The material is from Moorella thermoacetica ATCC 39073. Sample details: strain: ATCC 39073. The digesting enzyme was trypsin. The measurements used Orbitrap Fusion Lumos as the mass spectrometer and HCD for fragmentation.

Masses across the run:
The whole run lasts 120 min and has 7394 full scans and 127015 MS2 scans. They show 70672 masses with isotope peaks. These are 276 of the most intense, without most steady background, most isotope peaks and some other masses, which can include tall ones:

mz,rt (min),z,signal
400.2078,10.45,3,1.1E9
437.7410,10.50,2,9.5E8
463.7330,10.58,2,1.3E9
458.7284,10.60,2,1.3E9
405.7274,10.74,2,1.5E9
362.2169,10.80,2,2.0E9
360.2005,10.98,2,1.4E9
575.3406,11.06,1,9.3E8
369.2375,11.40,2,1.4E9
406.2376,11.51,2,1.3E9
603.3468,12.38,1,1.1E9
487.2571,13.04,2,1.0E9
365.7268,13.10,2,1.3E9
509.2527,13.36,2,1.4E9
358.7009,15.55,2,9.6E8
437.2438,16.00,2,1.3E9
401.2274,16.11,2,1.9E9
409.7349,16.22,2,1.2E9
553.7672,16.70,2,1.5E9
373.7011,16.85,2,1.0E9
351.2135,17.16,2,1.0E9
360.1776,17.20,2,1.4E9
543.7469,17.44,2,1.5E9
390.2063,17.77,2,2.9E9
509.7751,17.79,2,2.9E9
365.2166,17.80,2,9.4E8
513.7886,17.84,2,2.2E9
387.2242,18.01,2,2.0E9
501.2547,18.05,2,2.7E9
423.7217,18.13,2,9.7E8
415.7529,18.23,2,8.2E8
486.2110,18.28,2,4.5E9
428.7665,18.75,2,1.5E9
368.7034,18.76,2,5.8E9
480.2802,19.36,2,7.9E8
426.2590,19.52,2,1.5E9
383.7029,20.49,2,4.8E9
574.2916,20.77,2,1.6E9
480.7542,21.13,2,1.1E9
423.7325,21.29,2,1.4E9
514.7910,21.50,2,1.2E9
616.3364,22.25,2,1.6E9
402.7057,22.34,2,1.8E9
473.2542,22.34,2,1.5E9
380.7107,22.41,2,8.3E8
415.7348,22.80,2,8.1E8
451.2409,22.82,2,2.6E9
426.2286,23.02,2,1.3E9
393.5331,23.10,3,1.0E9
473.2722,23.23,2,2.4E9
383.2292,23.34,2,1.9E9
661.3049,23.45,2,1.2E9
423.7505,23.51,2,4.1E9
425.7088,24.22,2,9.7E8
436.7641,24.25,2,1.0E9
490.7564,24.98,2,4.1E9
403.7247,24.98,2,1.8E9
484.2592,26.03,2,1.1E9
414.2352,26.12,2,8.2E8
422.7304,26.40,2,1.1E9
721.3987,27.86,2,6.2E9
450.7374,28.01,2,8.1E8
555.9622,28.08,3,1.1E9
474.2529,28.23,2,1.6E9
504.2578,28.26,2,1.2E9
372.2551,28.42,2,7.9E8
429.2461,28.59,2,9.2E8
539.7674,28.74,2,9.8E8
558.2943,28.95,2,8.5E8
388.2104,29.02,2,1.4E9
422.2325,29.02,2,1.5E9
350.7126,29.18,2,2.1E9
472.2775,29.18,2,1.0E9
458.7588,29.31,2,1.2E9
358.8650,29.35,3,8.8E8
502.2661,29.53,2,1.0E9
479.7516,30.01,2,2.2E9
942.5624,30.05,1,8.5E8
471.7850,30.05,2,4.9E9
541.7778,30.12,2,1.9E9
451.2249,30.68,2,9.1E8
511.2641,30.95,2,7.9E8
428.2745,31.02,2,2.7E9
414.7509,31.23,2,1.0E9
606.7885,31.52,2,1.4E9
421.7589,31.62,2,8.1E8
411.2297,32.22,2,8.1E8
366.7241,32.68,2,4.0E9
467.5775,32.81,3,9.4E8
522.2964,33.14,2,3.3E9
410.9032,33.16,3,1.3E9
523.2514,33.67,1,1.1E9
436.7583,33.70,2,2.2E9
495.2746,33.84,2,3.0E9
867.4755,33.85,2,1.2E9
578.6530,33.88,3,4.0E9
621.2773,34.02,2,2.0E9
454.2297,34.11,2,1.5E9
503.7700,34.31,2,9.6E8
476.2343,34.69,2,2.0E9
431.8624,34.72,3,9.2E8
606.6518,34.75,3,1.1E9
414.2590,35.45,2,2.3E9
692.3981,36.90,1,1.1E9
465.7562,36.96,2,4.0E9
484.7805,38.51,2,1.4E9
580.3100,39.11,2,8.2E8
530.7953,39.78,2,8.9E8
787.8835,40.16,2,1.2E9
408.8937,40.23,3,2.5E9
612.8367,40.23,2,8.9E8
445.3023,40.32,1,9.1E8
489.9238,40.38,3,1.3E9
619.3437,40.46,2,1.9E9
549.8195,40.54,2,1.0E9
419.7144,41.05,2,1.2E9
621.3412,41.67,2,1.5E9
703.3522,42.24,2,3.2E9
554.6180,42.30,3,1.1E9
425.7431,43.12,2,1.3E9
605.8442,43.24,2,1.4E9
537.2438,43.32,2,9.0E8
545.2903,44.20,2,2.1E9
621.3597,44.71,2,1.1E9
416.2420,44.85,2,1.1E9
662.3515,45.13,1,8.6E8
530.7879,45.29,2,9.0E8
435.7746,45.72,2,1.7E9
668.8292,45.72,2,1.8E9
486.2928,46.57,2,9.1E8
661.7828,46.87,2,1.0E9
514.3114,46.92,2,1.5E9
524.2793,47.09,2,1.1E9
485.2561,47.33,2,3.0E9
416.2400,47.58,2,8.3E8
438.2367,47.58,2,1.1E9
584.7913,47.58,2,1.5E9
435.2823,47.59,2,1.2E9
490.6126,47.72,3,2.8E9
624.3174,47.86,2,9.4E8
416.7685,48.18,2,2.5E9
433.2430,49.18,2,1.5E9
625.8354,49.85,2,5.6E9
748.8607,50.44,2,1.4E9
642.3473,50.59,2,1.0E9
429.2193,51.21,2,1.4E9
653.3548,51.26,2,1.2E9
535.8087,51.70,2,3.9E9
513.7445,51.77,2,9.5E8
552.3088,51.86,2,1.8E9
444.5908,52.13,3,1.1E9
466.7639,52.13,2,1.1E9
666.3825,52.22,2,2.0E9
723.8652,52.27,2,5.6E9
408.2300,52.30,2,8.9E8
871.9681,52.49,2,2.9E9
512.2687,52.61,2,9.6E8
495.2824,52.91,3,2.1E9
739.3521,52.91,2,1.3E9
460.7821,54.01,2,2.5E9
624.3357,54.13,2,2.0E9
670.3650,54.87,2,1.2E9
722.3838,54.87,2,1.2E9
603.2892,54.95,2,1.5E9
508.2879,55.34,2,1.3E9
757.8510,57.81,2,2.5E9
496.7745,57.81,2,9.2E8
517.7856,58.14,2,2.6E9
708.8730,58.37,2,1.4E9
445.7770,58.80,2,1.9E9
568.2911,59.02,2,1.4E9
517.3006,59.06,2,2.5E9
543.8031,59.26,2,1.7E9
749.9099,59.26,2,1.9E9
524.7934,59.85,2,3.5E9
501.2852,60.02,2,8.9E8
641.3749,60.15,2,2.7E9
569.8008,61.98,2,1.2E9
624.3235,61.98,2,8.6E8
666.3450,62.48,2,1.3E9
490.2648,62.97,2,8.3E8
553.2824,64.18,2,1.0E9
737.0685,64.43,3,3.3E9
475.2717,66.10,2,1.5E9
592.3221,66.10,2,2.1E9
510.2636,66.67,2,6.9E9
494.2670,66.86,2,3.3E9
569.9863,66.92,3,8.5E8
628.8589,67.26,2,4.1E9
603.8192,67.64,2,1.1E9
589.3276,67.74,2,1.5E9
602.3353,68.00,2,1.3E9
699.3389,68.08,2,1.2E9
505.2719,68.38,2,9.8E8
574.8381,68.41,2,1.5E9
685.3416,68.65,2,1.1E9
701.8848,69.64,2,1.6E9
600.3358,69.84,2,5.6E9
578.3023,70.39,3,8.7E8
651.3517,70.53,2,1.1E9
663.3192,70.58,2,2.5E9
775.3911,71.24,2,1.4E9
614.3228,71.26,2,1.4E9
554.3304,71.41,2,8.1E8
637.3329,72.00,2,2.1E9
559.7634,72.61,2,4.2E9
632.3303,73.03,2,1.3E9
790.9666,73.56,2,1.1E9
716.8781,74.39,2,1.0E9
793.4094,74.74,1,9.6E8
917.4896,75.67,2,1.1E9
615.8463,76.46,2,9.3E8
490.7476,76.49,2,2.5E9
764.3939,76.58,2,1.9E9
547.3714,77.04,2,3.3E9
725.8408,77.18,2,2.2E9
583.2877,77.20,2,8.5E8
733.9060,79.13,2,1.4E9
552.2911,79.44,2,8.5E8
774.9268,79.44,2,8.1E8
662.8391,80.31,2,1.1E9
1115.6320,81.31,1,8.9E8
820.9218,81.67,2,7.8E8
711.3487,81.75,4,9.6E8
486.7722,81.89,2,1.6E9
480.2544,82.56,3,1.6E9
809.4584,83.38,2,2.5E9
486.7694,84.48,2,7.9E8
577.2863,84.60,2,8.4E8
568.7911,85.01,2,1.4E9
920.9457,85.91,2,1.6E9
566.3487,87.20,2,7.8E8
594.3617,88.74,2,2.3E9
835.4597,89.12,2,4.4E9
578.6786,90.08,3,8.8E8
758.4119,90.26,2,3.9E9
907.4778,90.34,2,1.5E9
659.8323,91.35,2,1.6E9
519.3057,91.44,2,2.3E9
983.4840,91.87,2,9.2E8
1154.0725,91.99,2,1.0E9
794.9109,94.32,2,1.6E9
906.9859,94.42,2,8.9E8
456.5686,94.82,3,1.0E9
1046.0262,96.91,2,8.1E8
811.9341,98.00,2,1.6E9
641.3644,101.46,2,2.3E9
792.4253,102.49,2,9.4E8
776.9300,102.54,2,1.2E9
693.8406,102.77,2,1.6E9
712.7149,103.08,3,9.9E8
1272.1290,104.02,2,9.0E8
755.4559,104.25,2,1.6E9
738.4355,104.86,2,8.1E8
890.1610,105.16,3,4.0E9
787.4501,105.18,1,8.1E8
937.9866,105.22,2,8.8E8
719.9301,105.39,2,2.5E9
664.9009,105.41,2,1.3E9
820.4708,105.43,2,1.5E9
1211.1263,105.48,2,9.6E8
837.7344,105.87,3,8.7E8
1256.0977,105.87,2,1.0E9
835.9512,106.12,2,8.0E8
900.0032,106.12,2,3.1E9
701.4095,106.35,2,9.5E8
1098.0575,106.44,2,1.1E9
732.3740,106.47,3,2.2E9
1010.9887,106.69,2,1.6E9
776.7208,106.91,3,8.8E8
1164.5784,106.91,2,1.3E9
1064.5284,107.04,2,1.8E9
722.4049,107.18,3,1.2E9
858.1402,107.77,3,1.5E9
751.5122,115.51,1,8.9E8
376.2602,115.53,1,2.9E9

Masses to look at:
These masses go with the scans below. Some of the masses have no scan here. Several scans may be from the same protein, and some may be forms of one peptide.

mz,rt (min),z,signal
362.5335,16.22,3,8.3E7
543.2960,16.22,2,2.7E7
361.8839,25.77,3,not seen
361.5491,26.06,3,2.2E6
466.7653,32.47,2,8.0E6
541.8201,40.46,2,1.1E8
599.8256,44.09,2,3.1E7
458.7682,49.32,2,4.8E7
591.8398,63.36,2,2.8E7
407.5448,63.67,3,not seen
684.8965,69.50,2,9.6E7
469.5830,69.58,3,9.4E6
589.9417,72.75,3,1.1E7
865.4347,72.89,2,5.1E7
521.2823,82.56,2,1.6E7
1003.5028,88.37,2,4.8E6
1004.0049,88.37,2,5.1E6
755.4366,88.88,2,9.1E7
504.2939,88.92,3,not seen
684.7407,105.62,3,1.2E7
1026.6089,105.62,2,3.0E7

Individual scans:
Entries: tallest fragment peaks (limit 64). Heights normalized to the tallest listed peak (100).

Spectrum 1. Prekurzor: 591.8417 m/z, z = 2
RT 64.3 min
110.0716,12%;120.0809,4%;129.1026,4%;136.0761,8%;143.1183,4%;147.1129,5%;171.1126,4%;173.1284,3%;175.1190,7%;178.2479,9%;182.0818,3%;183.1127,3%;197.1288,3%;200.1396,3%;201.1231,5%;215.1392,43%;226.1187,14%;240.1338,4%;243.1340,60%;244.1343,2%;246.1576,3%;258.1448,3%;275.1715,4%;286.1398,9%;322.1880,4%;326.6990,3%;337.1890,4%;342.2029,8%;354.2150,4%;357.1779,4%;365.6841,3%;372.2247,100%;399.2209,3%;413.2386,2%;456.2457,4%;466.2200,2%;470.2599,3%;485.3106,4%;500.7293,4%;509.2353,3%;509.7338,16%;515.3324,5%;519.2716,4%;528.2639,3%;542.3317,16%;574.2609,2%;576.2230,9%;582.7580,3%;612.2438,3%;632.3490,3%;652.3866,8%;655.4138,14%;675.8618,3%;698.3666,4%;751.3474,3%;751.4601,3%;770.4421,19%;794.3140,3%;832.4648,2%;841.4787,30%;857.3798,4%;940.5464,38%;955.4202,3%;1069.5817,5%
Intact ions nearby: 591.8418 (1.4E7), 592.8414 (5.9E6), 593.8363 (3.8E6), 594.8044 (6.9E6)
Annotation:
m/z 147.11: y1 +K
m/z 275.17: y2 +Q
m/z 372.22: y3 +P
m/z 485.31: y4 +I
m/z 542.33: y5 +G
m/z 655.41: y6 +I
m/z 770.44: y7 +D
m/z 841.48: y8 +A
m/z 940.55: y9 +V
m/z 1069.58: y10 +E
m/z 243.13: b2 +LE
m/z 342.20: b3 +V
m/z 413.24: b4 +A
m/z 528.26: b5 +D
m/z 698.37: b7 +IG
m/z 129.10: y1-H2O
m/z 258.14: y2-NH3
m/z 354.22: y3-H2O
m/z 215.14: a2
m/z 143.12: VA-CO internal
m/z 171.11: VA internal
m/z 226.12: PQ internal
m/z 286.14: VAD internal
m/z 357.18: ADIG internal
m/z 399.22: VADI internal
Putative peptide: LEVADIGIPQK
Confidence: very high, 99%

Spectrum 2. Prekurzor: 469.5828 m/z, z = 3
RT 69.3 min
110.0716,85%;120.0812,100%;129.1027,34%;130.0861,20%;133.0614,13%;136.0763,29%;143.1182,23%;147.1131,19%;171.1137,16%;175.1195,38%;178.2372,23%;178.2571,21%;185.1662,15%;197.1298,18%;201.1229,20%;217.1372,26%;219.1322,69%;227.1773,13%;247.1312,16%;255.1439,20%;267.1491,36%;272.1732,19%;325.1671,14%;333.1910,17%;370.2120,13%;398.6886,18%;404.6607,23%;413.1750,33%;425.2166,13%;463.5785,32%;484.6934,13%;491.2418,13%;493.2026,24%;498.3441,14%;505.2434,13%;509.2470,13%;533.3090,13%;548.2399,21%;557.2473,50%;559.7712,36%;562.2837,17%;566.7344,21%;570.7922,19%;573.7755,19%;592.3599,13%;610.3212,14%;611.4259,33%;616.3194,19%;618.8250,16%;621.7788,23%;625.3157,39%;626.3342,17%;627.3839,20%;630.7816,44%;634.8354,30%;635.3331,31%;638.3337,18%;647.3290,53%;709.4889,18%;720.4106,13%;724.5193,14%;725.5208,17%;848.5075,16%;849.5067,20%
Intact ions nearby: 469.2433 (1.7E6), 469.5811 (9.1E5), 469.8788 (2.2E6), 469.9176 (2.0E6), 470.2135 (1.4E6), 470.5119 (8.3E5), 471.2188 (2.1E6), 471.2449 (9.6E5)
Annotation: nothing assigned
Putative peptide: unidentified

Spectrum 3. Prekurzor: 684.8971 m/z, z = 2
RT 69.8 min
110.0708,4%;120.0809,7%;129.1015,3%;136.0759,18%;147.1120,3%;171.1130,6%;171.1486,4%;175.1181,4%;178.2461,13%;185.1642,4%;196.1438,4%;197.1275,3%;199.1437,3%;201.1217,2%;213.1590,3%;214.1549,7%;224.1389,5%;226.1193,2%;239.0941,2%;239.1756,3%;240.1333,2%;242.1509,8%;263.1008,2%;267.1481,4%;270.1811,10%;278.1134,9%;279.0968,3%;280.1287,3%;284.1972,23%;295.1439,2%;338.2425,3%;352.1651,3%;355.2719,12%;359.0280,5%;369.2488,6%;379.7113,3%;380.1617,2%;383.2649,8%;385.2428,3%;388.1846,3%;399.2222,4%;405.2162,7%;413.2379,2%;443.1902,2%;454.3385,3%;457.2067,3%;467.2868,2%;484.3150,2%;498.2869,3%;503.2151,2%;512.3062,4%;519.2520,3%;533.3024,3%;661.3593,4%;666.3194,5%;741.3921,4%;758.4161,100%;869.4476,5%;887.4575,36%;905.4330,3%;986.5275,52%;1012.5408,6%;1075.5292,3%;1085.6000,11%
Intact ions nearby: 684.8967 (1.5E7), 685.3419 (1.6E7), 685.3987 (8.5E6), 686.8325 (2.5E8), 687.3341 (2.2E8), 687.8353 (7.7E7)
Annotation:
m/z 175.12: y1 +R
m/z 533.30: y5
m/z 661.36: y7 +GA
m/z 758.42: y8 +P
m/z 379.71: y8++
m/z 887.46: y9 +E
m/z 986.53: y10 +V
m/z 1085.60: y11 +V
m/z 171.11: b2 +LG
m/z 284.20: b3 +L
m/z 383.26: b4 +V
m/z 741.39: y8-NH3
m/z 869.45: y9-H2O
m/z 355.27: a4
m/z 171.15: VV-CO internal
m/z 185.16: LV-CO internal
m/z 199.14: VV internal
m/z 201.12: SL internal
m/z 213.16: LV internal
m/z 226.12: PGA internal
m/z 270.18: GLV internal
m/z 369.25: GLVV internal
Putative peptide: LGLVVEPGASLTGR
Confidence: very high, 99%

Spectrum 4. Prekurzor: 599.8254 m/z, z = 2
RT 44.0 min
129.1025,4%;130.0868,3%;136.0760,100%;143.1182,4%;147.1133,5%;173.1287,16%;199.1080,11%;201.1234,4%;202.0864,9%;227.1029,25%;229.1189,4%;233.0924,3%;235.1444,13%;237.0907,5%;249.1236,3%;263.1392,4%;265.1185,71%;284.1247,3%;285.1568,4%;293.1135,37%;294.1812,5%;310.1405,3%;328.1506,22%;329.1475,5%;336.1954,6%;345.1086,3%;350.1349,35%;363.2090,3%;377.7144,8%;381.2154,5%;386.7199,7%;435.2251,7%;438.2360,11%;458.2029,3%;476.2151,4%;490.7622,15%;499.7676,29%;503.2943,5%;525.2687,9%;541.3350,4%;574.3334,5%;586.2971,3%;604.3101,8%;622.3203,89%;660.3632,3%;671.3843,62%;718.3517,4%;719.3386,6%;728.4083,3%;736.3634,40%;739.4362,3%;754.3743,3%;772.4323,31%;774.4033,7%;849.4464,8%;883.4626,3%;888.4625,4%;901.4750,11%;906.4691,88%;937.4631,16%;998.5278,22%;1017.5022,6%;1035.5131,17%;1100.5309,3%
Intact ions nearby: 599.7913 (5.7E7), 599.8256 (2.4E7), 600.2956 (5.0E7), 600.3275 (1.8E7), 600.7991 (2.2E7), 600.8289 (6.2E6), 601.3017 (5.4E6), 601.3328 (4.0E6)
Annotation:
m/z 503.29: y5
m/z 574.33: y6 +A
m/z 671.38: y7 +P
m/z 336.20: y7++
m/z 772.43: y8 +T
m/z 386.72: y8++
m/z 901.48: y9 +E
m/z 998.53: y10 +P
m/z 499.77: y10++
m/z 201.12: b2 +SL
m/z 377.71: y8-H2O++
m/z 883.46: y9-H2O
m/z 490.76: y10-H2O++
m/z 173.13: a2
m/z 310.14: PET-H2O internal
m/z 328.15: PET internal
Putative peptide: SLPETPAGALSR
Confidence: very high, 99%

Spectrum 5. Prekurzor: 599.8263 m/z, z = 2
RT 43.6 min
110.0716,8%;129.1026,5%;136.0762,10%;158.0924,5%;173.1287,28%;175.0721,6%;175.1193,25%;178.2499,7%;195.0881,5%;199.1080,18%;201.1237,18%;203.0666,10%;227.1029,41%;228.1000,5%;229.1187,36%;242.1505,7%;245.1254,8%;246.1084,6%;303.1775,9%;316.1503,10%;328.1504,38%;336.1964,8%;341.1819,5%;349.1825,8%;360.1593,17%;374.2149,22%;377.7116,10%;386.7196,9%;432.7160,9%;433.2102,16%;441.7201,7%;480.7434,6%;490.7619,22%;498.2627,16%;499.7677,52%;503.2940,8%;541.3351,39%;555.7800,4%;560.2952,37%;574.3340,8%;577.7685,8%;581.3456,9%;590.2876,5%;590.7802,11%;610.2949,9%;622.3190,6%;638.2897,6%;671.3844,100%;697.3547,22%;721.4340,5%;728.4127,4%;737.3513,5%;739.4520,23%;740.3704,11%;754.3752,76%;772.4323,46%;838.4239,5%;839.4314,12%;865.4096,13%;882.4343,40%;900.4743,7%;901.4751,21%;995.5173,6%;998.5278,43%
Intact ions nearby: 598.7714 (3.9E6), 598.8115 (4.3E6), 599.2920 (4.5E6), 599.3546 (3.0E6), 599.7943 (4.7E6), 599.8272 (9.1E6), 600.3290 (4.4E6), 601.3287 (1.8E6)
The same precursor as scan 4 and at about the same time. The peaks in common include scan 4's y6, y7, y7++, y8, y8++, y9, y10 and y10++.
Annotation:
m/z 175.12: y1 +R
m/z 503.29: y5
m/z 574.33: y6 +A
m/z 671.38: y7 +P
m/z 336.20: y7++
m/z 772.43: y8 +T
m/z 386.72: y8++
m/z 901.48: y9 +E
m/z 998.53: y10 +P
m/z 499.77: y10++
m/z 201.12: b2 +SL
m/z 158.09: y1-NH3
m/z 245.13: y2-NH3
m/z 377.71: y8-H2O++
m/z 490.76: y10-H2O++
m/z 173.13: a2
m/z 242.15: GAL internal
m/z 328.15: PET internal
Putative peptide: SLPETPAGALSR
Confidence: very high, 99%

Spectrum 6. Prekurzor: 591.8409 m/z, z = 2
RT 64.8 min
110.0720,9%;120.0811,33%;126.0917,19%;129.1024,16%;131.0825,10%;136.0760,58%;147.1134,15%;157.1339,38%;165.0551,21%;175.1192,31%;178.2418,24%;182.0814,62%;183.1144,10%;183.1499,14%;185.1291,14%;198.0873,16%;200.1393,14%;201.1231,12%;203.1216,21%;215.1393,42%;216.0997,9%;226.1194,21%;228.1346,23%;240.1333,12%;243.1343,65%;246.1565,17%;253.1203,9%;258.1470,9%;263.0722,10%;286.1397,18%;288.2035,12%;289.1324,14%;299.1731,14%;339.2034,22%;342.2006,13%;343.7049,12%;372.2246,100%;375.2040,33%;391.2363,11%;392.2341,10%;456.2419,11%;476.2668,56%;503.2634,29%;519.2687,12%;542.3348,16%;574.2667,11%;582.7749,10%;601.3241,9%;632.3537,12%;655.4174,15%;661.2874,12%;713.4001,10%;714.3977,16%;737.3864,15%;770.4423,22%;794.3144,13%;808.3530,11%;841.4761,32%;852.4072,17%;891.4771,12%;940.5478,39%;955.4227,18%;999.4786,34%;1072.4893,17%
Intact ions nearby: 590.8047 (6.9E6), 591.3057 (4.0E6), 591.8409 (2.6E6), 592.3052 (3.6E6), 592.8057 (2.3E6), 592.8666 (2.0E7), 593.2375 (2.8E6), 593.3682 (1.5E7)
Same precursor as scan 1 and at about the same time. Shared peaks include that scan's b3, y1, y3, y5, y6, y7, y8 and y9.
Annotation:
m/z 147.11: y1 +K
m/z 372.22: y3 +PQ
m/z 542.33: y5 +GI
m/z 655.42: y6 +I
m/z 770.44: y7 +D
m/z 841.48: y8 +A
m/z 940.55: y9 +V
m/z 243.13: b2 +LE
m/z 342.20: b3 +V
m/z 129.10: y1-H2O
m/z 258.15: y2-NH3
m/z 215.14: a2
m/z 286.14: VAD internal
m/z 339.20: IPQ internal
Putative peptide: LEVADIGIPQK
Confidence: very high, 99%

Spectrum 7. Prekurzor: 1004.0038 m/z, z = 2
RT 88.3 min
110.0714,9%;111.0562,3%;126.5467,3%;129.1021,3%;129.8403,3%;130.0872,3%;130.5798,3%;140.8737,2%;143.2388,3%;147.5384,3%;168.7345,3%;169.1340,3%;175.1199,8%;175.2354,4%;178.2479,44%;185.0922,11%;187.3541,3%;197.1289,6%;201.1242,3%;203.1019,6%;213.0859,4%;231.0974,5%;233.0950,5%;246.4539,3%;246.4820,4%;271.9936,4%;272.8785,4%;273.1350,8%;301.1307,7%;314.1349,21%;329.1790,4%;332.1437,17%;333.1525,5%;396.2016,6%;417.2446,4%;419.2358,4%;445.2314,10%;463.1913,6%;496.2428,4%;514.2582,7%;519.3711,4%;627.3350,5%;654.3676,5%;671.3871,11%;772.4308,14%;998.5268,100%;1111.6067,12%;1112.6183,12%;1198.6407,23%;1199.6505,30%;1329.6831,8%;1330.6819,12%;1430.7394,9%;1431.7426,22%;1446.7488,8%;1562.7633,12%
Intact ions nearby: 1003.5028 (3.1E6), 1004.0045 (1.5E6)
Annotation:
m/z 175.12: y1 +R
m/z 671.39: y7
m/z 772.43: y8 +T
m/z 998.53: y10 +PE
m/z 1111.61: y11 +L
m/z 1198.64: y12 +S
m/z 1329.68: y13 +M
m/z 1430.74: y14 +T
m/z 203.10: b2 +TT
m/z 332.14: b3 +E
m/z 445.23: b4 +I
m/z 654.37: y7-NH3
m/z 185.09: b2-H2O
m/z 314.13: b3-H2O
m/z 201.12: SL internal
m/z 213.09: TE-H2O internal
m/z 231.10: TE internal
m/z 233.10: MT internal
m/z 496.24: PETPA internal
m/z 1112.62: y11 isotope
m/z 1199.65: y12 isotope
m/z 1330.68: y13 isotope
m/z 1431.74: y14 isotope
Putative peptide: TTEIMTMSLPETPAGALSR via the M+1 peak
Confidence: very high, 99%

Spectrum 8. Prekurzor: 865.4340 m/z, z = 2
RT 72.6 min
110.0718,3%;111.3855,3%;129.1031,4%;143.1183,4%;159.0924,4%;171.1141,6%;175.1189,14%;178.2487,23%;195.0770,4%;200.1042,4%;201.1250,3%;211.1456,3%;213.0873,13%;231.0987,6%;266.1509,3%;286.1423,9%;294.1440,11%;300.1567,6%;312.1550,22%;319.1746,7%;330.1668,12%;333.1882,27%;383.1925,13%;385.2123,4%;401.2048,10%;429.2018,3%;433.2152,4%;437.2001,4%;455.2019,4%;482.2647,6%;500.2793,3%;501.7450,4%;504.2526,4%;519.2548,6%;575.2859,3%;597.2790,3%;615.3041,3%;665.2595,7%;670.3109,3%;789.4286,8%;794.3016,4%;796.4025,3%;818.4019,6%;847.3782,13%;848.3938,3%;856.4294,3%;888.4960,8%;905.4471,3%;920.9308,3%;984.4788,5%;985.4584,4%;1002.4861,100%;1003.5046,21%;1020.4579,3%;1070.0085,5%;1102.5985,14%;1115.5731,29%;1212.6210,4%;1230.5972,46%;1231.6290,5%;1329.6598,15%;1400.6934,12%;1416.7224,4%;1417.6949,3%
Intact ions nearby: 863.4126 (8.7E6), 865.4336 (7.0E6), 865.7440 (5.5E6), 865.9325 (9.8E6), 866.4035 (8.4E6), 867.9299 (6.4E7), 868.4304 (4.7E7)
Annotation:
m/z 175.12: y1 +R
m/z 333.19: y3 +TG
m/z 519.25: y5 +AD
m/z 818.40: y8 +GLE
m/z 905.45: y9 +S
m/z 1002.49: y10 +P
m/z 501.75: y10++
m/z 1115.57: y11 +L
m/z 1230.60: y12 +D
m/z 1329.66: y13 +V
m/z 1400.69: y14 +A
m/z 231.10: b2 +ET
m/z 330.17: b3 +V
m/z 401.20: b4 +A
m/z 500.28: b5 +V
m/z 615.30: b6 +D
m/z 984.48: y10-H2O
m/z 985.46: y10-NH3
m/z 213.09: b2-H2O
m/z 312.16: b3-H2O
m/z 383.19: b4-H2O
m/z 482.26: b5-H2O
m/z 597.28: b6-H2O
m/z 856.43: precursor-H2O++
m/z 143.12: VA-CO internal
m/z 171.11: VA internal
m/z 201.13: TV internal
m/z 211.15: LP internal
m/z 286.14: AVD internal
m/z 300.16: GLE internal
m/z 385.21: VAVD internal
m/z 429.20: LEAD internal
Putative peptide: ETVAVDLPSGLEADTGR
Confidence: very high, 99%

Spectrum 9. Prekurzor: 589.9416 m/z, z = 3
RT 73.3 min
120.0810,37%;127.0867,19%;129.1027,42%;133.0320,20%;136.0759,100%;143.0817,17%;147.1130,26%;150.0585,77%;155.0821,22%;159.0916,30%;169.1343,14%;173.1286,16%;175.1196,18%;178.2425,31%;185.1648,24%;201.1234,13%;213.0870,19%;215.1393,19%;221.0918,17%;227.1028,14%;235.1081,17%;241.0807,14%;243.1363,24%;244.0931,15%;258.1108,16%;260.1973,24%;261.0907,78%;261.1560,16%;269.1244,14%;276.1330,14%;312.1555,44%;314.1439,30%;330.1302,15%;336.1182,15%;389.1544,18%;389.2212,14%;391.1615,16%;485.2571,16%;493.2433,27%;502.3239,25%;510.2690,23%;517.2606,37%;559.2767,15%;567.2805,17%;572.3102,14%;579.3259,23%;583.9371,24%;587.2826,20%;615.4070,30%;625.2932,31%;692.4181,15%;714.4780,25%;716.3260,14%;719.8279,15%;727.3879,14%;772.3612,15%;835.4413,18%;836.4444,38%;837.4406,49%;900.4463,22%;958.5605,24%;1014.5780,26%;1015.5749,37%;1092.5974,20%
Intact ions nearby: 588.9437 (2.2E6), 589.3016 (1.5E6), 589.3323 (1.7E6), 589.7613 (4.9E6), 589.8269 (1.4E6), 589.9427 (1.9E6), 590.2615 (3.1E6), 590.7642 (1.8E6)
Annotation:
m/z 175.12: y1 +R
m/z 719.83: y14++
m/z 213.09: b2-H2O
m/z 312.16: b3-H2O
m/z 583.94: precursor-H2O+++
Putative peptide: ETVAVDLPSGLEADTGR plus a calcium ion in place of two protons (+37.947 Da), site not determined
Confidence: very low, 30%

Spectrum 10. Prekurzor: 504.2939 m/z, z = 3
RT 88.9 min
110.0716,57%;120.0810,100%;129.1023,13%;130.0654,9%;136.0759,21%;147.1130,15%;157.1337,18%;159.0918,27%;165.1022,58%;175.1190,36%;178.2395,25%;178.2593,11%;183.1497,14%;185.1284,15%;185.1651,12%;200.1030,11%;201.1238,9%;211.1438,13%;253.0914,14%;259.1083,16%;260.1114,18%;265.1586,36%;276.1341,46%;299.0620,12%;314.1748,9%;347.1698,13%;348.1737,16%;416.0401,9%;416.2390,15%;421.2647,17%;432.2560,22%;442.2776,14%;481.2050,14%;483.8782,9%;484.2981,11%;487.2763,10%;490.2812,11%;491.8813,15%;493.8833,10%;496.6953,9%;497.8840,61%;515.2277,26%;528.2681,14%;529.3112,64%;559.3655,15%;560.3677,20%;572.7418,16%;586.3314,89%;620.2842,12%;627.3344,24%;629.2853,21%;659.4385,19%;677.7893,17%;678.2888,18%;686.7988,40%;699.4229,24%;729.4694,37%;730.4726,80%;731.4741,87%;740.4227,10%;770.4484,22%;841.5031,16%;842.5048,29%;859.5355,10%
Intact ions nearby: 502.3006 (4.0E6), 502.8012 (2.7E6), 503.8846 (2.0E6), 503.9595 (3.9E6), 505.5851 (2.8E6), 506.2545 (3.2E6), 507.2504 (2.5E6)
Annotation:
m/z 175.12: y1 +R
m/z 432.26: y4 +GLS
m/z 529.31: y5 +P
m/z 265.16: y5++
m/z 586.33: y6 +G
m/z 699.42: y7 +I
m/z 770.45: y8 +A
m/z 442.28: y9++ +L
m/z 185.13: b2 +LA
m/z 314.17: b3 +E
m/z 528.27: b5 +VD
m/z 627.33: b6 +V
m/z 740.42: b7 +L
m/z 157.13: a2
Putative peptide: LAEVDVLAIGPGLSR via the M+1 peak
Confidence: very high, 99%

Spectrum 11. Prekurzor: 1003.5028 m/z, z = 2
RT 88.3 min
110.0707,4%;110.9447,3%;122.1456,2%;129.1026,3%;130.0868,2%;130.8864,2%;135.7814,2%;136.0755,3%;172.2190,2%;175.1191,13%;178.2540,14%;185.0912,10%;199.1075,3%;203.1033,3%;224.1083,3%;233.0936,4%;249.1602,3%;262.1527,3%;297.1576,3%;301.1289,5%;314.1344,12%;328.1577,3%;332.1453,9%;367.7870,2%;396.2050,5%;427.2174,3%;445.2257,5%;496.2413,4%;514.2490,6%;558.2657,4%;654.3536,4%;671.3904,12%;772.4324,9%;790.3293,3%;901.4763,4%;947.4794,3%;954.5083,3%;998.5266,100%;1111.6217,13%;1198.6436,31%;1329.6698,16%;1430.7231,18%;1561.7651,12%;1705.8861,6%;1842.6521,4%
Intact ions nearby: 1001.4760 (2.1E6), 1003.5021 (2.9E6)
Relative to scan 5, the neutral mass is about 807.35 Da heavier. Shared peaks include scan 5's y1, y7, y8, y9 and y10.
Annotation:
m/z 175.12: y1 +R
m/z 262.15: y2 +S
m/z 671.39: y7
m/z 772.43: y8 +T
m/z 901.48: y9 +E
m/z 998.53: y10 +P
m/z 1111.62: y11 +L
m/z 1198.64: y12 +S
m/z 1329.67: y13 +M
m/z 1430.72: y14 +T
m/z 1561.77: y15 +M
m/z 203.10: b2 +TT
m/z 332.15: b3 +E
m/z 445.23: b4 +I
m/z 654.35: y7-NH3
m/z 185.09: b2-H2O
m/z 314.13: b3-H2O
m/z 427.22: b4-H2O
m/z 558.27: b5-H2O
m/z 199.11: TP internal
m/z 233.09: MT internal
m/z 297.16: PAGA internal
m/z 496.24: PETPA internal
Putative peptide: TTEIMTMSLPETPAGALSR
Confidence: very high, 99%

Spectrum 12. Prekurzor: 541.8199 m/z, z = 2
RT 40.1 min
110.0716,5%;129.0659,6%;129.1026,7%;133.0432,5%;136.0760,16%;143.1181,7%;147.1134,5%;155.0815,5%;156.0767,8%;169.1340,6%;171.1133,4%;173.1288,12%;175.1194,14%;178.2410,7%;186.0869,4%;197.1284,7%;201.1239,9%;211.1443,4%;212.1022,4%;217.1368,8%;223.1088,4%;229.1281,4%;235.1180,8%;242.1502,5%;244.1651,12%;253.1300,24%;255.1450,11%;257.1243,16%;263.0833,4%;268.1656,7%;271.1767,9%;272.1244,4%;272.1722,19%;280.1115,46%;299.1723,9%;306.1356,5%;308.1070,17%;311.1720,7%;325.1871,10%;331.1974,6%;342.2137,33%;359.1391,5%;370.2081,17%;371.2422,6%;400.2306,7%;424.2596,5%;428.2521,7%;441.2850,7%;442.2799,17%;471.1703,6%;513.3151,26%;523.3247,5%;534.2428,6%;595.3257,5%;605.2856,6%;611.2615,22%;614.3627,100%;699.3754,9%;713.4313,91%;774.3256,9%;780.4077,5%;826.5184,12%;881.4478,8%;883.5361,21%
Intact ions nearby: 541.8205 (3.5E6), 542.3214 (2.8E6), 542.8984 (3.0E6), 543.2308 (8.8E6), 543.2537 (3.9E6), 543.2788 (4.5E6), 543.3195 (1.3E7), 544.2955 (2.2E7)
Annotation:
m/z 175.12: y1 +R
m/z 272.17: y2 +P
m/z 371.24: y3 +V
m/z 442.28: y4 +A
m/z 513.32: y5 +A
m/z 614.36: y6 +T
m/z 713.43: y7 +V
m/z 826.52: y8 +L
m/z 883.54: y9 +G
m/z 129.07: b2 +AG
m/z 257.12: b4 +AG
m/z 370.21: b5 +L
m/z 255.15: y2-NH3
m/z 299.17: y6-NH3++
m/z 229.13: a4
m/z 342.21: a5
m/z 143.12: GL-CO internal
m/z 169.13: VP-CO internal
m/z 171.11: GL internal
m/z 173.13: VT-CO internal
m/z 186.09: GAG internal
m/z 197.13: VP internal
m/z 201.12: VT internal
m/z 242.15: AGL internal
m/z 268.17: AVP internal
Putative peptide: AGAGLVTAAVPR
Confidence: very high, 99%

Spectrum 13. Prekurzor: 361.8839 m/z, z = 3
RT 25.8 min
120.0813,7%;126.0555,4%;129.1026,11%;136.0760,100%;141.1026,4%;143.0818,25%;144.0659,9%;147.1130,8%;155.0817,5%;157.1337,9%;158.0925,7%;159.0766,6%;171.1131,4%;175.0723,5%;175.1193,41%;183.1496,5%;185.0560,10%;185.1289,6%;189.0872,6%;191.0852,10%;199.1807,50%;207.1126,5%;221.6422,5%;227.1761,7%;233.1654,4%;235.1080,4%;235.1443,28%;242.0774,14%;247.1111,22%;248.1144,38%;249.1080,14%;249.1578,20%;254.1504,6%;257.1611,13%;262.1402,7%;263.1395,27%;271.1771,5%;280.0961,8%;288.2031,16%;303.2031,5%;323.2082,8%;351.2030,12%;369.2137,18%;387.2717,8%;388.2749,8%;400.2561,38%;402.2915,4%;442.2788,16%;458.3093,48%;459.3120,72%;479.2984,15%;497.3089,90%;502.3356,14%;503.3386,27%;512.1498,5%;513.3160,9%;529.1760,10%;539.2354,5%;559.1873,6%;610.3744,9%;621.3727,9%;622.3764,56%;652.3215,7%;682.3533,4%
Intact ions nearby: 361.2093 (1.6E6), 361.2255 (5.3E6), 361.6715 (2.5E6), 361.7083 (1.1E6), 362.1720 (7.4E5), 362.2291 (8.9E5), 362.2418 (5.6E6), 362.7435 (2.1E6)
Annotation: nothing assigned
Putative peptide: no peptide assigned

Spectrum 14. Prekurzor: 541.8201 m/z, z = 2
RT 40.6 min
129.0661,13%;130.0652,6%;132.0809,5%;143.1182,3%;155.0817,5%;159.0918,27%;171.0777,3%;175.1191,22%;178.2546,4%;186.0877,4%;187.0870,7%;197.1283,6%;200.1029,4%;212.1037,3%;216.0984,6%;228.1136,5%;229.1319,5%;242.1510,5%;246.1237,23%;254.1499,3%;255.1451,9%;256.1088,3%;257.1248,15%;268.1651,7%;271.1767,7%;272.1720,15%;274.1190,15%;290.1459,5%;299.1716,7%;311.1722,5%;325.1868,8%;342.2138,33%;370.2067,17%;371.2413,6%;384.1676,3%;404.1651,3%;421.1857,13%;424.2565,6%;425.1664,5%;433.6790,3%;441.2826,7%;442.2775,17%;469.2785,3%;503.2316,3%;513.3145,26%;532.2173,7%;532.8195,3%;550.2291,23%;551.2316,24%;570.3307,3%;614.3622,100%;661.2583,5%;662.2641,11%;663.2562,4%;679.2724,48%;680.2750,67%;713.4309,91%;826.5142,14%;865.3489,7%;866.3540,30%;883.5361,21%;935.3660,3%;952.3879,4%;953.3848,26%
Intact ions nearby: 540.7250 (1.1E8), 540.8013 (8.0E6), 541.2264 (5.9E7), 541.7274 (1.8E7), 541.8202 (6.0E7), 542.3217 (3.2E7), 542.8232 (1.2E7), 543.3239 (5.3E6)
Same precursor as scan 12 and at about the same time. Shared peaks include scan 12's y2, y3, y4, y5, y6, y7, y8 and y9.
Annotation:
m/z 175.12: y1 +R
m/z 272.17: y2 +P
m/z 371.24: y3 +V
m/z 442.28: y4 +A
m/z 513.31: y5 +A
m/z 614.36: y6 +T
m/z 713.43: y7 +V
m/z 826.51: y8 +L
m/z 883.54: y9 +G
m/z 129.07: b2 +AG
m/z 200.10: b3 +A
m/z 257.12: b4 +G
m/z 370.21: b5 +L
m/z 469.28: b6 +V
m/z 570.33: b7 +T
m/z 255.15: y2-NH3
m/z 299.17: y6-NH3++
m/z 229.13: a4
m/z 342.21: a5
m/z 441.28: a6
m/z 532.82: precursor-H2O++
m/z 186.09: GAG internal
m/z 197.13: VP internal
m/z 242.15: AGL internal
m/z 268.17: AVP internal
Putative peptide: AGAGLVTAAVPR
Confidence: very high, 99%
Likely also present: GASWEEMDR, 2+, precursor 540.72. Ions: b3 216.10, y2 290.15, y3 421.19, y4 550.23, y5 679.27, y6 865.35, y7 952.39

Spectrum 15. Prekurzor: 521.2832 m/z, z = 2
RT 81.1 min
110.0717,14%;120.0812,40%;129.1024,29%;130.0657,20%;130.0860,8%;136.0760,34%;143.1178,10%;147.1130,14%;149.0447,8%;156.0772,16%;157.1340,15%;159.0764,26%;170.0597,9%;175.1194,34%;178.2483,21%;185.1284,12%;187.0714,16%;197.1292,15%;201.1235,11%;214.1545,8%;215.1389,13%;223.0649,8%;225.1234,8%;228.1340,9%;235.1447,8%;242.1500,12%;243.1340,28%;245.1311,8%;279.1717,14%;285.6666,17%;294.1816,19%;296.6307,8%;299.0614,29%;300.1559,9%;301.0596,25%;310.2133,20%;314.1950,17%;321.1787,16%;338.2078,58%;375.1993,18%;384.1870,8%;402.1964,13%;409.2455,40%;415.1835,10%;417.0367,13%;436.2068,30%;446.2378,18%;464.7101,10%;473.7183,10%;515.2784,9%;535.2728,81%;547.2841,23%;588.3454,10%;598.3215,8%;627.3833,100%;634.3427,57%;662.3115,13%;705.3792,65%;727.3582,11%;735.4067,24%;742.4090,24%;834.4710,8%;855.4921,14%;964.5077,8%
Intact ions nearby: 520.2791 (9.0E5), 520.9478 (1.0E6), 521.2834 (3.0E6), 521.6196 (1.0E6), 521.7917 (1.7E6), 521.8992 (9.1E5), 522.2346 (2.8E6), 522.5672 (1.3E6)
Annotation:
m/z 175.12: y1 +R
m/z 627.38: y5
m/z 314.20: y5++
m/z 742.41: y6 +D
m/z 855.49: y7 +L
m/z 187.07: b2 +DA
m/z 300.16: b3 +L
m/z 415.18: b4 +D
m/z 159.08: a2
Putative peptide: DALDPLLER
Confidence: very high, 99%
Likely also present: TGKDPVEVFEQALK, 3+, precursor 520.95. Ions: y1 147.11, b4 402.20, b6 598.32, b7 727.36, y6 735.41, y7 834.47

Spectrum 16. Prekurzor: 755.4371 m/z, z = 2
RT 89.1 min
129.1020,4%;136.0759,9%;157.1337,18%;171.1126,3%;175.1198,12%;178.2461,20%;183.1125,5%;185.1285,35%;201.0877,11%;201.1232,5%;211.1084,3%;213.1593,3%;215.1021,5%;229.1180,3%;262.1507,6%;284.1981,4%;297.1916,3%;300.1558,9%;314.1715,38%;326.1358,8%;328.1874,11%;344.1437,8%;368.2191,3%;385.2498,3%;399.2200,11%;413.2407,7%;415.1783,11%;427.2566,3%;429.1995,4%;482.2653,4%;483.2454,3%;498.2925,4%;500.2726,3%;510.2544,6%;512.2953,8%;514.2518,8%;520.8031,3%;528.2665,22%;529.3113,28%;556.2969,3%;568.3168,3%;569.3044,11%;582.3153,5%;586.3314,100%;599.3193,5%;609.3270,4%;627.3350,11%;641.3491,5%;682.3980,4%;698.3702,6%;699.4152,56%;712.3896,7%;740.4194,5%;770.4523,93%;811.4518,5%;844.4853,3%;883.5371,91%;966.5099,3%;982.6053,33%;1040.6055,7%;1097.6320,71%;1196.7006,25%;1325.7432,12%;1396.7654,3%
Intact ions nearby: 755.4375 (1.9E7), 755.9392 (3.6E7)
Annotation:
m/z 175.12: y1 +R
m/z 262.15: y2 +S
m/z 529.31: y5 +PGL
m/z 586.33: y6 +G
m/z 699.42: y7 +I
m/z 770.45: y8 +A
m/z 883.54: y9 +L
m/z 982.61: y10 +V
m/z 1097.63: y11 +D
m/z 1196.70: y12 +V
m/z 1325.74: y13 +E
m/z 185.13: b2 +LA
m/z 314.17: b3 +E
m/z 413.24: b4 +V
m/z 528.27: b5 +D
m/z 627.34: b6 +V
m/z 740.42: b7 +L
m/z 811.45: b8 +A
m/z 568.32: y6-H2O
m/z 569.30: y6-NH3
m/z 510.25: b5-H2O
m/z 609.33: b6-H2O
m/z 157.13: a2
m/z 500.27: a5
m/z 171.11: IG internal
m/z 183.11: LS-H2O internal
m/z 201.09: AE internal
m/z 201.12: LS internal
m/z 211.11: EV-H2O internal
m/z 213.16: VL internal
m/z 215.10: VD internal
m/z 229.12: EV internal
m/z 284.20: VLA internal
m/z 300.16: AEV internal
m/z 326.14: EVD-H2O internal
m/z 328.19: DVL internal
m/z 344.14: EVD internal
m/z 427.26: VDVL internal
Putative peptide: LAEVDVLAIGPGLSR
Confidence: very high, 99%

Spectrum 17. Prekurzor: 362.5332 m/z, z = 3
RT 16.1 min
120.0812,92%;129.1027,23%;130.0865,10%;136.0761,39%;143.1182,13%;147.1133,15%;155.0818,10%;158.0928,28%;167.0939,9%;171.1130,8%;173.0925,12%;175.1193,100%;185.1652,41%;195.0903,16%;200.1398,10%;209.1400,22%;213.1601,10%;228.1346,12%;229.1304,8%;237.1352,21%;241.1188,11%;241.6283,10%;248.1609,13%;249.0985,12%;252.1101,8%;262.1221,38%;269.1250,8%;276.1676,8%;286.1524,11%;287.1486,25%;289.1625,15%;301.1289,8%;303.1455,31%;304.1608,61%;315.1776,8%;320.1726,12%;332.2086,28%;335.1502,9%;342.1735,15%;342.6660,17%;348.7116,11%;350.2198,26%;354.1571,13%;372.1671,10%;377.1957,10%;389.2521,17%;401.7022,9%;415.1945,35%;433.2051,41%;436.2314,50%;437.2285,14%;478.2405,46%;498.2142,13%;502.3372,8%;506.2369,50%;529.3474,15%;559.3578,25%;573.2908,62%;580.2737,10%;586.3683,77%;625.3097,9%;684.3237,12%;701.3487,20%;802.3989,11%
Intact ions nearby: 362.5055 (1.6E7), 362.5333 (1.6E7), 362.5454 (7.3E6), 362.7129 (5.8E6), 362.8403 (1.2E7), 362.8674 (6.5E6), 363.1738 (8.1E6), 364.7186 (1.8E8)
Annotation:
m/z 175.12: y1 +R
m/z 289.16: y2 +N
m/z 436.23: y3 +F
m/z 573.29: y4 +H
m/z 287.15: y4++
m/z 701.35: y5 +Q
m/z 802.40: y6 +T
m/z 401.70: y6++
m/z 213.16: b2 +LV
m/z 158.09: y1-NH3
m/z 684.32: y5-NH3
m/z 342.67: y5-NH3++
m/z 478.24: y8-NH3++
m/z 185.17: a2
m/z 120.08: imm(F)
Putative peptide: LVATQHFNR
Confidence: very high, 99%
Likely also present: YRGEFEER, 3+, precursor 362.51. Ions: y2 304.16, b2 320.17, b3 377.20, y3 433.21, b4 506.24, y4 580.27

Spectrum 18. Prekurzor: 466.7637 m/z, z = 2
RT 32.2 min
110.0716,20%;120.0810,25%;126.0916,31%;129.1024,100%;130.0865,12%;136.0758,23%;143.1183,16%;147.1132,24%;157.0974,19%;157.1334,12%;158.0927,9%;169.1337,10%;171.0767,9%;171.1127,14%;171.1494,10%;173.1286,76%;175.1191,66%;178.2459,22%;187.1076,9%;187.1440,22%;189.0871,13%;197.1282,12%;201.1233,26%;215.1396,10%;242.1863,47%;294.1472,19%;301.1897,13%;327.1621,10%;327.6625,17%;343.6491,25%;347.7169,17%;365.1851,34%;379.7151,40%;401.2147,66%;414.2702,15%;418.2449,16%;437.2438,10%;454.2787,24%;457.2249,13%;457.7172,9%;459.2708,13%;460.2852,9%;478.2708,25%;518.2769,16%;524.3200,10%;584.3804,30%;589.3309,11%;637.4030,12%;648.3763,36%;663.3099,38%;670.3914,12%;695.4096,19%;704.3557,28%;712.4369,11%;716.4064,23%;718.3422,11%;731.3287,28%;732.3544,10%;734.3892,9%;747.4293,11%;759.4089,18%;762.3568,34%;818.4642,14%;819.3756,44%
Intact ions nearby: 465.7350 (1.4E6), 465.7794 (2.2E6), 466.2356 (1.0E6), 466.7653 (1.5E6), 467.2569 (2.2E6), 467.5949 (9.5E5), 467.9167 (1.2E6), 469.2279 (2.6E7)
Annotation:
m/z 147.11: y1 +K
m/z 294.15: y2 +M(ox)
m/z 365.19: y3 +A
m/z 478.27: y4 +L
m/z 648.38: y6 +GI
m/z 157.10: b2 +GV
m/z 130.09: y1-NH3
m/z 301.19: y3-CH4SO
m/z 414.27: y4-CH4SO
m/z 584.38: y6-CH4SO
m/z 712.44: y7-CH4SO
m/z 759.41: y7-NH3
m/z 129.10: a2
Putative peptide: GVQGILAM(ox)K
Confidence: very high, 99%

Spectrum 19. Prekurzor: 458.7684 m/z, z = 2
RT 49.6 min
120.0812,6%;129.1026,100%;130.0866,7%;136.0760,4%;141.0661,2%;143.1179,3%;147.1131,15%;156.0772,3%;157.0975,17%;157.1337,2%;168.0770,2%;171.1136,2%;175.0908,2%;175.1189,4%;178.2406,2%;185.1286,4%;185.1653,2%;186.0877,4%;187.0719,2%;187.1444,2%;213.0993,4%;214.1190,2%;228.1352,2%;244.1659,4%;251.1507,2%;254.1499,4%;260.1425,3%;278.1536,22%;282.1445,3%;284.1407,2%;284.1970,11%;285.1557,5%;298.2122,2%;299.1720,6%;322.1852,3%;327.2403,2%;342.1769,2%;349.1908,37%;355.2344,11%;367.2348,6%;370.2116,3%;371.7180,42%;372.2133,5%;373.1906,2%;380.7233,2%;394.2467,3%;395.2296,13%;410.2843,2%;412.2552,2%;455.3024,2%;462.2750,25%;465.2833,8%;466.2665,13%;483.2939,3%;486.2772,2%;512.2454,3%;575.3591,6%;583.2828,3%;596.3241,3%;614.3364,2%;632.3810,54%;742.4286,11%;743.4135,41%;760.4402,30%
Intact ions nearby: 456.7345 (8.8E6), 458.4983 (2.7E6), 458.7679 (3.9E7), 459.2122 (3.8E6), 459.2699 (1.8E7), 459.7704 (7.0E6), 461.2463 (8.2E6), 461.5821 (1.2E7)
Relative to scan 18, the neutral mass is about 15.99 Da lighter. Shared peaks include scan 18's b2 and y1. Moved by the same mass: that scan's y2 to 278.15, y3 to 349.19, y4 to 462.28, y6 to 632.38.
Annotation:
m/z 147.11: y1 +K
m/z 278.15: y2 +M
m/z 349.19: y3 +A
m/z 462.28: y4 +L
m/z 575.36: y5 +I
m/z 632.38: y6 +G
m/z 760.44: y7 +Q
m/z 380.72: y7++
m/z 157.10: b2 +GV
m/z 285.16: b3 +Q
m/z 342.18: b4 +G
m/z 130.09: y1-NH3
m/z 260.14: y2-H2O
m/z 743.41: y7-NH3
m/z 372.21: y7-NH3++
m/z 129.10: a2
m/z 143.12: GI-CO internal
m/z 157.13: LA-CO internal
m/z 171.11: GI internal
m/z 185.13: LA internal
m/z 186.09: QG internal
m/z 228.14: VQ internal
m/z 284.20: GIL internal
m/z 298.21: ILA internal
m/z 299.17: QGI internal
m/z 355.23: GILA internal
m/z 412.26: QGIL internal
Putative peptide: GVQGILAMK
Confidence: very high, 99%

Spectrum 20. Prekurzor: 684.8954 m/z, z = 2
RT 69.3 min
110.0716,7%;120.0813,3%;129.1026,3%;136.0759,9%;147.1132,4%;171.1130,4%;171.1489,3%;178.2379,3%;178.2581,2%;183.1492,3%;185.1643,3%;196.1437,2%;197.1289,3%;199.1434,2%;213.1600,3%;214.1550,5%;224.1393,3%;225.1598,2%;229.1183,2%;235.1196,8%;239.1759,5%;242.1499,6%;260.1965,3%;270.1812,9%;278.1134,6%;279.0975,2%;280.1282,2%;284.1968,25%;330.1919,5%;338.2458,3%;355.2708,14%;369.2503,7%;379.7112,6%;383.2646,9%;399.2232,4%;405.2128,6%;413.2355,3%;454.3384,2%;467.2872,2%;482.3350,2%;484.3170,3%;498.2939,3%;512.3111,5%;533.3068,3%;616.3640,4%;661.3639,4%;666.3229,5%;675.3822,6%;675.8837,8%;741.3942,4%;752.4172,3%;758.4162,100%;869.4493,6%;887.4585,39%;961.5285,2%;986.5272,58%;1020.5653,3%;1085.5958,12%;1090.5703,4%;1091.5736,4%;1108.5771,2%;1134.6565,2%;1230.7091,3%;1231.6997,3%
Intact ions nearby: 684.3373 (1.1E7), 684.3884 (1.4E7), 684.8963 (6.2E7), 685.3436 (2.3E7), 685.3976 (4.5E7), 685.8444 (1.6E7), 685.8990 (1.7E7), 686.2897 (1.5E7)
Same precursor as scan 3 and at about the same time. Shared peaks include that scan's b4, y5, y7, y8, y8++, y9, y10 and y11.
Annotation:
m/z 533.31: y5
m/z 661.36: y7 +GA
m/z 758.42: y8 +P
m/z 379.71: y8++
m/z 887.46: y9 +E
m/z 986.53: y10 +V
m/z 1085.60: y11 +V
m/z 171.11: b2 +LG
m/z 284.20: b3 +L
m/z 383.26: b4 +V
m/z 482.34: b5 +V
m/z 741.39: y8-NH3
m/z 869.45: y9-H2O
m/z 355.27: a4
m/z 454.34: a5
m/z 171.15: VV-CO internal
m/z 185.16: LV-CO internal
m/z 199.14: VV internal
m/z 213.16: LV internal
m/z 229.12: VE internal
m/z 270.18: GLV internal
m/z 369.25: GLVV internal
Putative peptide: LGLVVEPGASLTGR
Confidence: very high, 99%

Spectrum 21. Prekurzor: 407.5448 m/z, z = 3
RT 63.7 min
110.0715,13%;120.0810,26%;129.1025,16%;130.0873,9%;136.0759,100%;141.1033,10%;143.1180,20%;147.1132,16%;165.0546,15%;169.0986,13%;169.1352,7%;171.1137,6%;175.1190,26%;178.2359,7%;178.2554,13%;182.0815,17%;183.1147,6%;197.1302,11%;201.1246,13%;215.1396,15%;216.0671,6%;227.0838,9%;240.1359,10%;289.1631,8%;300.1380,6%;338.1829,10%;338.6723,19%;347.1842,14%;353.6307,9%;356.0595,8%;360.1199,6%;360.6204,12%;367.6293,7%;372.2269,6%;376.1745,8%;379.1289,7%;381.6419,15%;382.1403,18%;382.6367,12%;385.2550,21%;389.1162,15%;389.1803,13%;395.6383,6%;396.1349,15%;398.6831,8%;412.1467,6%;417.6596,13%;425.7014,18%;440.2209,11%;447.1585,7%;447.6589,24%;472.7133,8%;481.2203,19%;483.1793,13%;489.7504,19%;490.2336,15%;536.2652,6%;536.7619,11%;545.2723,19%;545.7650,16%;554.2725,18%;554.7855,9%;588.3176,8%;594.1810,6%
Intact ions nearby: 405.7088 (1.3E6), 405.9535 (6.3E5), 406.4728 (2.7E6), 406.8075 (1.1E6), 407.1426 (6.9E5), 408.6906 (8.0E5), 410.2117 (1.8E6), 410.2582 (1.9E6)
Annotation:
m/z 147.11: y1 +K
m/z 372.23: y3 +PQ
m/z 440.22: y8++
m/z 489.75: y9++ +V
m/z 554.27: y10++ +E
m/z 129.10: y1-H2O
m/z 130.09: y1-NH3
m/z 545.27: y10-H2O++
m/z 545.77: y10-NH3++
m/z 215.14: a2
Putative peptide: LEVADIGIPQK with a calcium ion in place of two protons (+37.947 Da) (unlocalised)
Confidence: low, 40%

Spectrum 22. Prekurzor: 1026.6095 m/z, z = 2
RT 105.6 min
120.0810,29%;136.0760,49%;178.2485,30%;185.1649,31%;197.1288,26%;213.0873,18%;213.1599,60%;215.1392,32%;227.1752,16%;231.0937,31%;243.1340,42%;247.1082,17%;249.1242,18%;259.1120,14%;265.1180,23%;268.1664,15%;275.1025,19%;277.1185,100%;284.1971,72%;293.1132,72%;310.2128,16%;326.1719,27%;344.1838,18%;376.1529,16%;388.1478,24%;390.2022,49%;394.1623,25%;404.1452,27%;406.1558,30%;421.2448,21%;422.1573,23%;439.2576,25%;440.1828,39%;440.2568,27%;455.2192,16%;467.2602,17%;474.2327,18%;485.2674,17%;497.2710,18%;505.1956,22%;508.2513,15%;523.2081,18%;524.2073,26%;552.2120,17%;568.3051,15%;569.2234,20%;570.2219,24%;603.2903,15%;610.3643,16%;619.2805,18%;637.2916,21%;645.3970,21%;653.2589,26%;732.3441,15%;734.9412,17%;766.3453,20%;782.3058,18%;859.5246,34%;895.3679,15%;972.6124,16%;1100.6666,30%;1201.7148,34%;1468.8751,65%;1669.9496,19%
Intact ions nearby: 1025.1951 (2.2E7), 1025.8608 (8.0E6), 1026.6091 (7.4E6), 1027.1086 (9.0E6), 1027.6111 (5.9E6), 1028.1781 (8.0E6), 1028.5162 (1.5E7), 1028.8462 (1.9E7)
Annotation:
m/z 645.40: y7
m/z 859.52: y9 +TL
m/z 972.61: y10 +I
m/z 1100.67: y12 +GA
m/z 1201.71: y13 +T
m/z 1468.88: y16 +PGL
m/z 734.94: y16++
m/z 1669.95: y19 +GGS
m/z 213.16: b2 +VL
m/z 284.20: b3 +A
m/z 185.16: a2
m/z 268.17: PGL internal
m/z 497.27: PGLTGA internal
Putative peptide: VLAVGGSPGLTGAITLAATAALK
Confidence: high, 90%

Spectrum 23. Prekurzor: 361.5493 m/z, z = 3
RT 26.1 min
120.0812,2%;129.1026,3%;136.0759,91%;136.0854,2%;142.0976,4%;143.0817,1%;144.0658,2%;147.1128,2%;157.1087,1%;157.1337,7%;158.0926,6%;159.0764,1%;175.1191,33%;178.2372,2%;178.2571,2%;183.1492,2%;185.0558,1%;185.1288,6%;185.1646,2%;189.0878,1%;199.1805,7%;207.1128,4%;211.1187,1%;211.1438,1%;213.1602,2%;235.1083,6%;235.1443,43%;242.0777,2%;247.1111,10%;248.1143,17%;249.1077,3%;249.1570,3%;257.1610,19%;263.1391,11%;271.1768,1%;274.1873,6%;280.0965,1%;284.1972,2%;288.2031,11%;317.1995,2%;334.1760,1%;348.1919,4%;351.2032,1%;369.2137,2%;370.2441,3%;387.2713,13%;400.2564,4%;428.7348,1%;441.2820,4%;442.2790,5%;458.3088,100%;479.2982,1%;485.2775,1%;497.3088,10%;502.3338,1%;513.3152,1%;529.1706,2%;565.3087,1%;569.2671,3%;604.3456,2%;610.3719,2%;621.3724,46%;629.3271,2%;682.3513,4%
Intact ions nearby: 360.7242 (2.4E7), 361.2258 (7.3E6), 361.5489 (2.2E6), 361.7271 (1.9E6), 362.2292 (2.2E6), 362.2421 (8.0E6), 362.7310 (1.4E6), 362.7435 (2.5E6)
Annotation:
m/z 175.12: y1 +R
m/z 442.28: y4 +AVP
m/z 513.32: y5 +A
m/z 257.16: y5++
m/z 157.11: y1-H2O
m/z 158.09: y1-NH3
Putative peptide: AGAGLVTAAVPR
Confidence: low, 45%
Other possibilities: RAILPEEVR - very low, 5%
More than one sequence is compatible with the scan.

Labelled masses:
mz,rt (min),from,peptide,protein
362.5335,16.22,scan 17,LVATQHFNR,nnr
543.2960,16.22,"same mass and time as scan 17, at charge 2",LVATQHFNR,nnr
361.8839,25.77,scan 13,not assigned,-
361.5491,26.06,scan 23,AGAGLVTAAVPR (only a guess),"nnr, if the peptide is right"
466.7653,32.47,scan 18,GVQGILAM(ox)K,nnr
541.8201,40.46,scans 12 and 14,AGAGLVTAAVPR,nnr
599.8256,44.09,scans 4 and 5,SLPETPAGALSR,nnr
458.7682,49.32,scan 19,GVQGILAMK,nnr
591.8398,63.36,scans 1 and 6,LEVADIGIPQK,nnr
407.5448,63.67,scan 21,"LEVADIGIPQK plus a calcium ion in place of two protons (+37.947 Da), site not determined (only a guess)","nnr, if the peptide is right"
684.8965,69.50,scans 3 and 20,LGLVVEPGASLTGR,nnr
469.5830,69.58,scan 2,not assigned,-
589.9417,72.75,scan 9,ETVAVDLPSGLEADTGR with a calcium ion in place of two protons (+37.947 Da); the site is not settled (only a guess),"nnr, if the peptide is right"
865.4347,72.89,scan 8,ETVAVDLPSGLEADTGR,nnr
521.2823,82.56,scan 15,DALDPLLER,nnr
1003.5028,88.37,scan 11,TTEIMTMSLPETPAGALSR,nnr
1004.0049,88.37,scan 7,TTEIMTMSLPETPAGALSR via the M+1 peak,nnr
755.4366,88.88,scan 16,LAEVDVLAIGPGLSR,nnr
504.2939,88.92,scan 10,LAEVDVLAIGPGLSR via the M+1 peak,nnr
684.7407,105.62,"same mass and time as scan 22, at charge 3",VLAVGGSPGLTGAITLAATAALK,nnr
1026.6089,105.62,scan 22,VLAVGGSPGLTGAITLAATAALK,nnr

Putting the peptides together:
- Scans 1, 3, 4, 5, 6, 7, 8, 10, 11, 12, 14, 15, 16, 17, 18, 19, 20 and 22: 11 peptides of Bifunctional NAD(P)H-hydrate repair enzyme Nnr (nnr, Q2RGI2). These scans cover residues 160-176, 195-228 and 255-341 of its 530 residues. Scans 9, 21 and 23 may belong here too.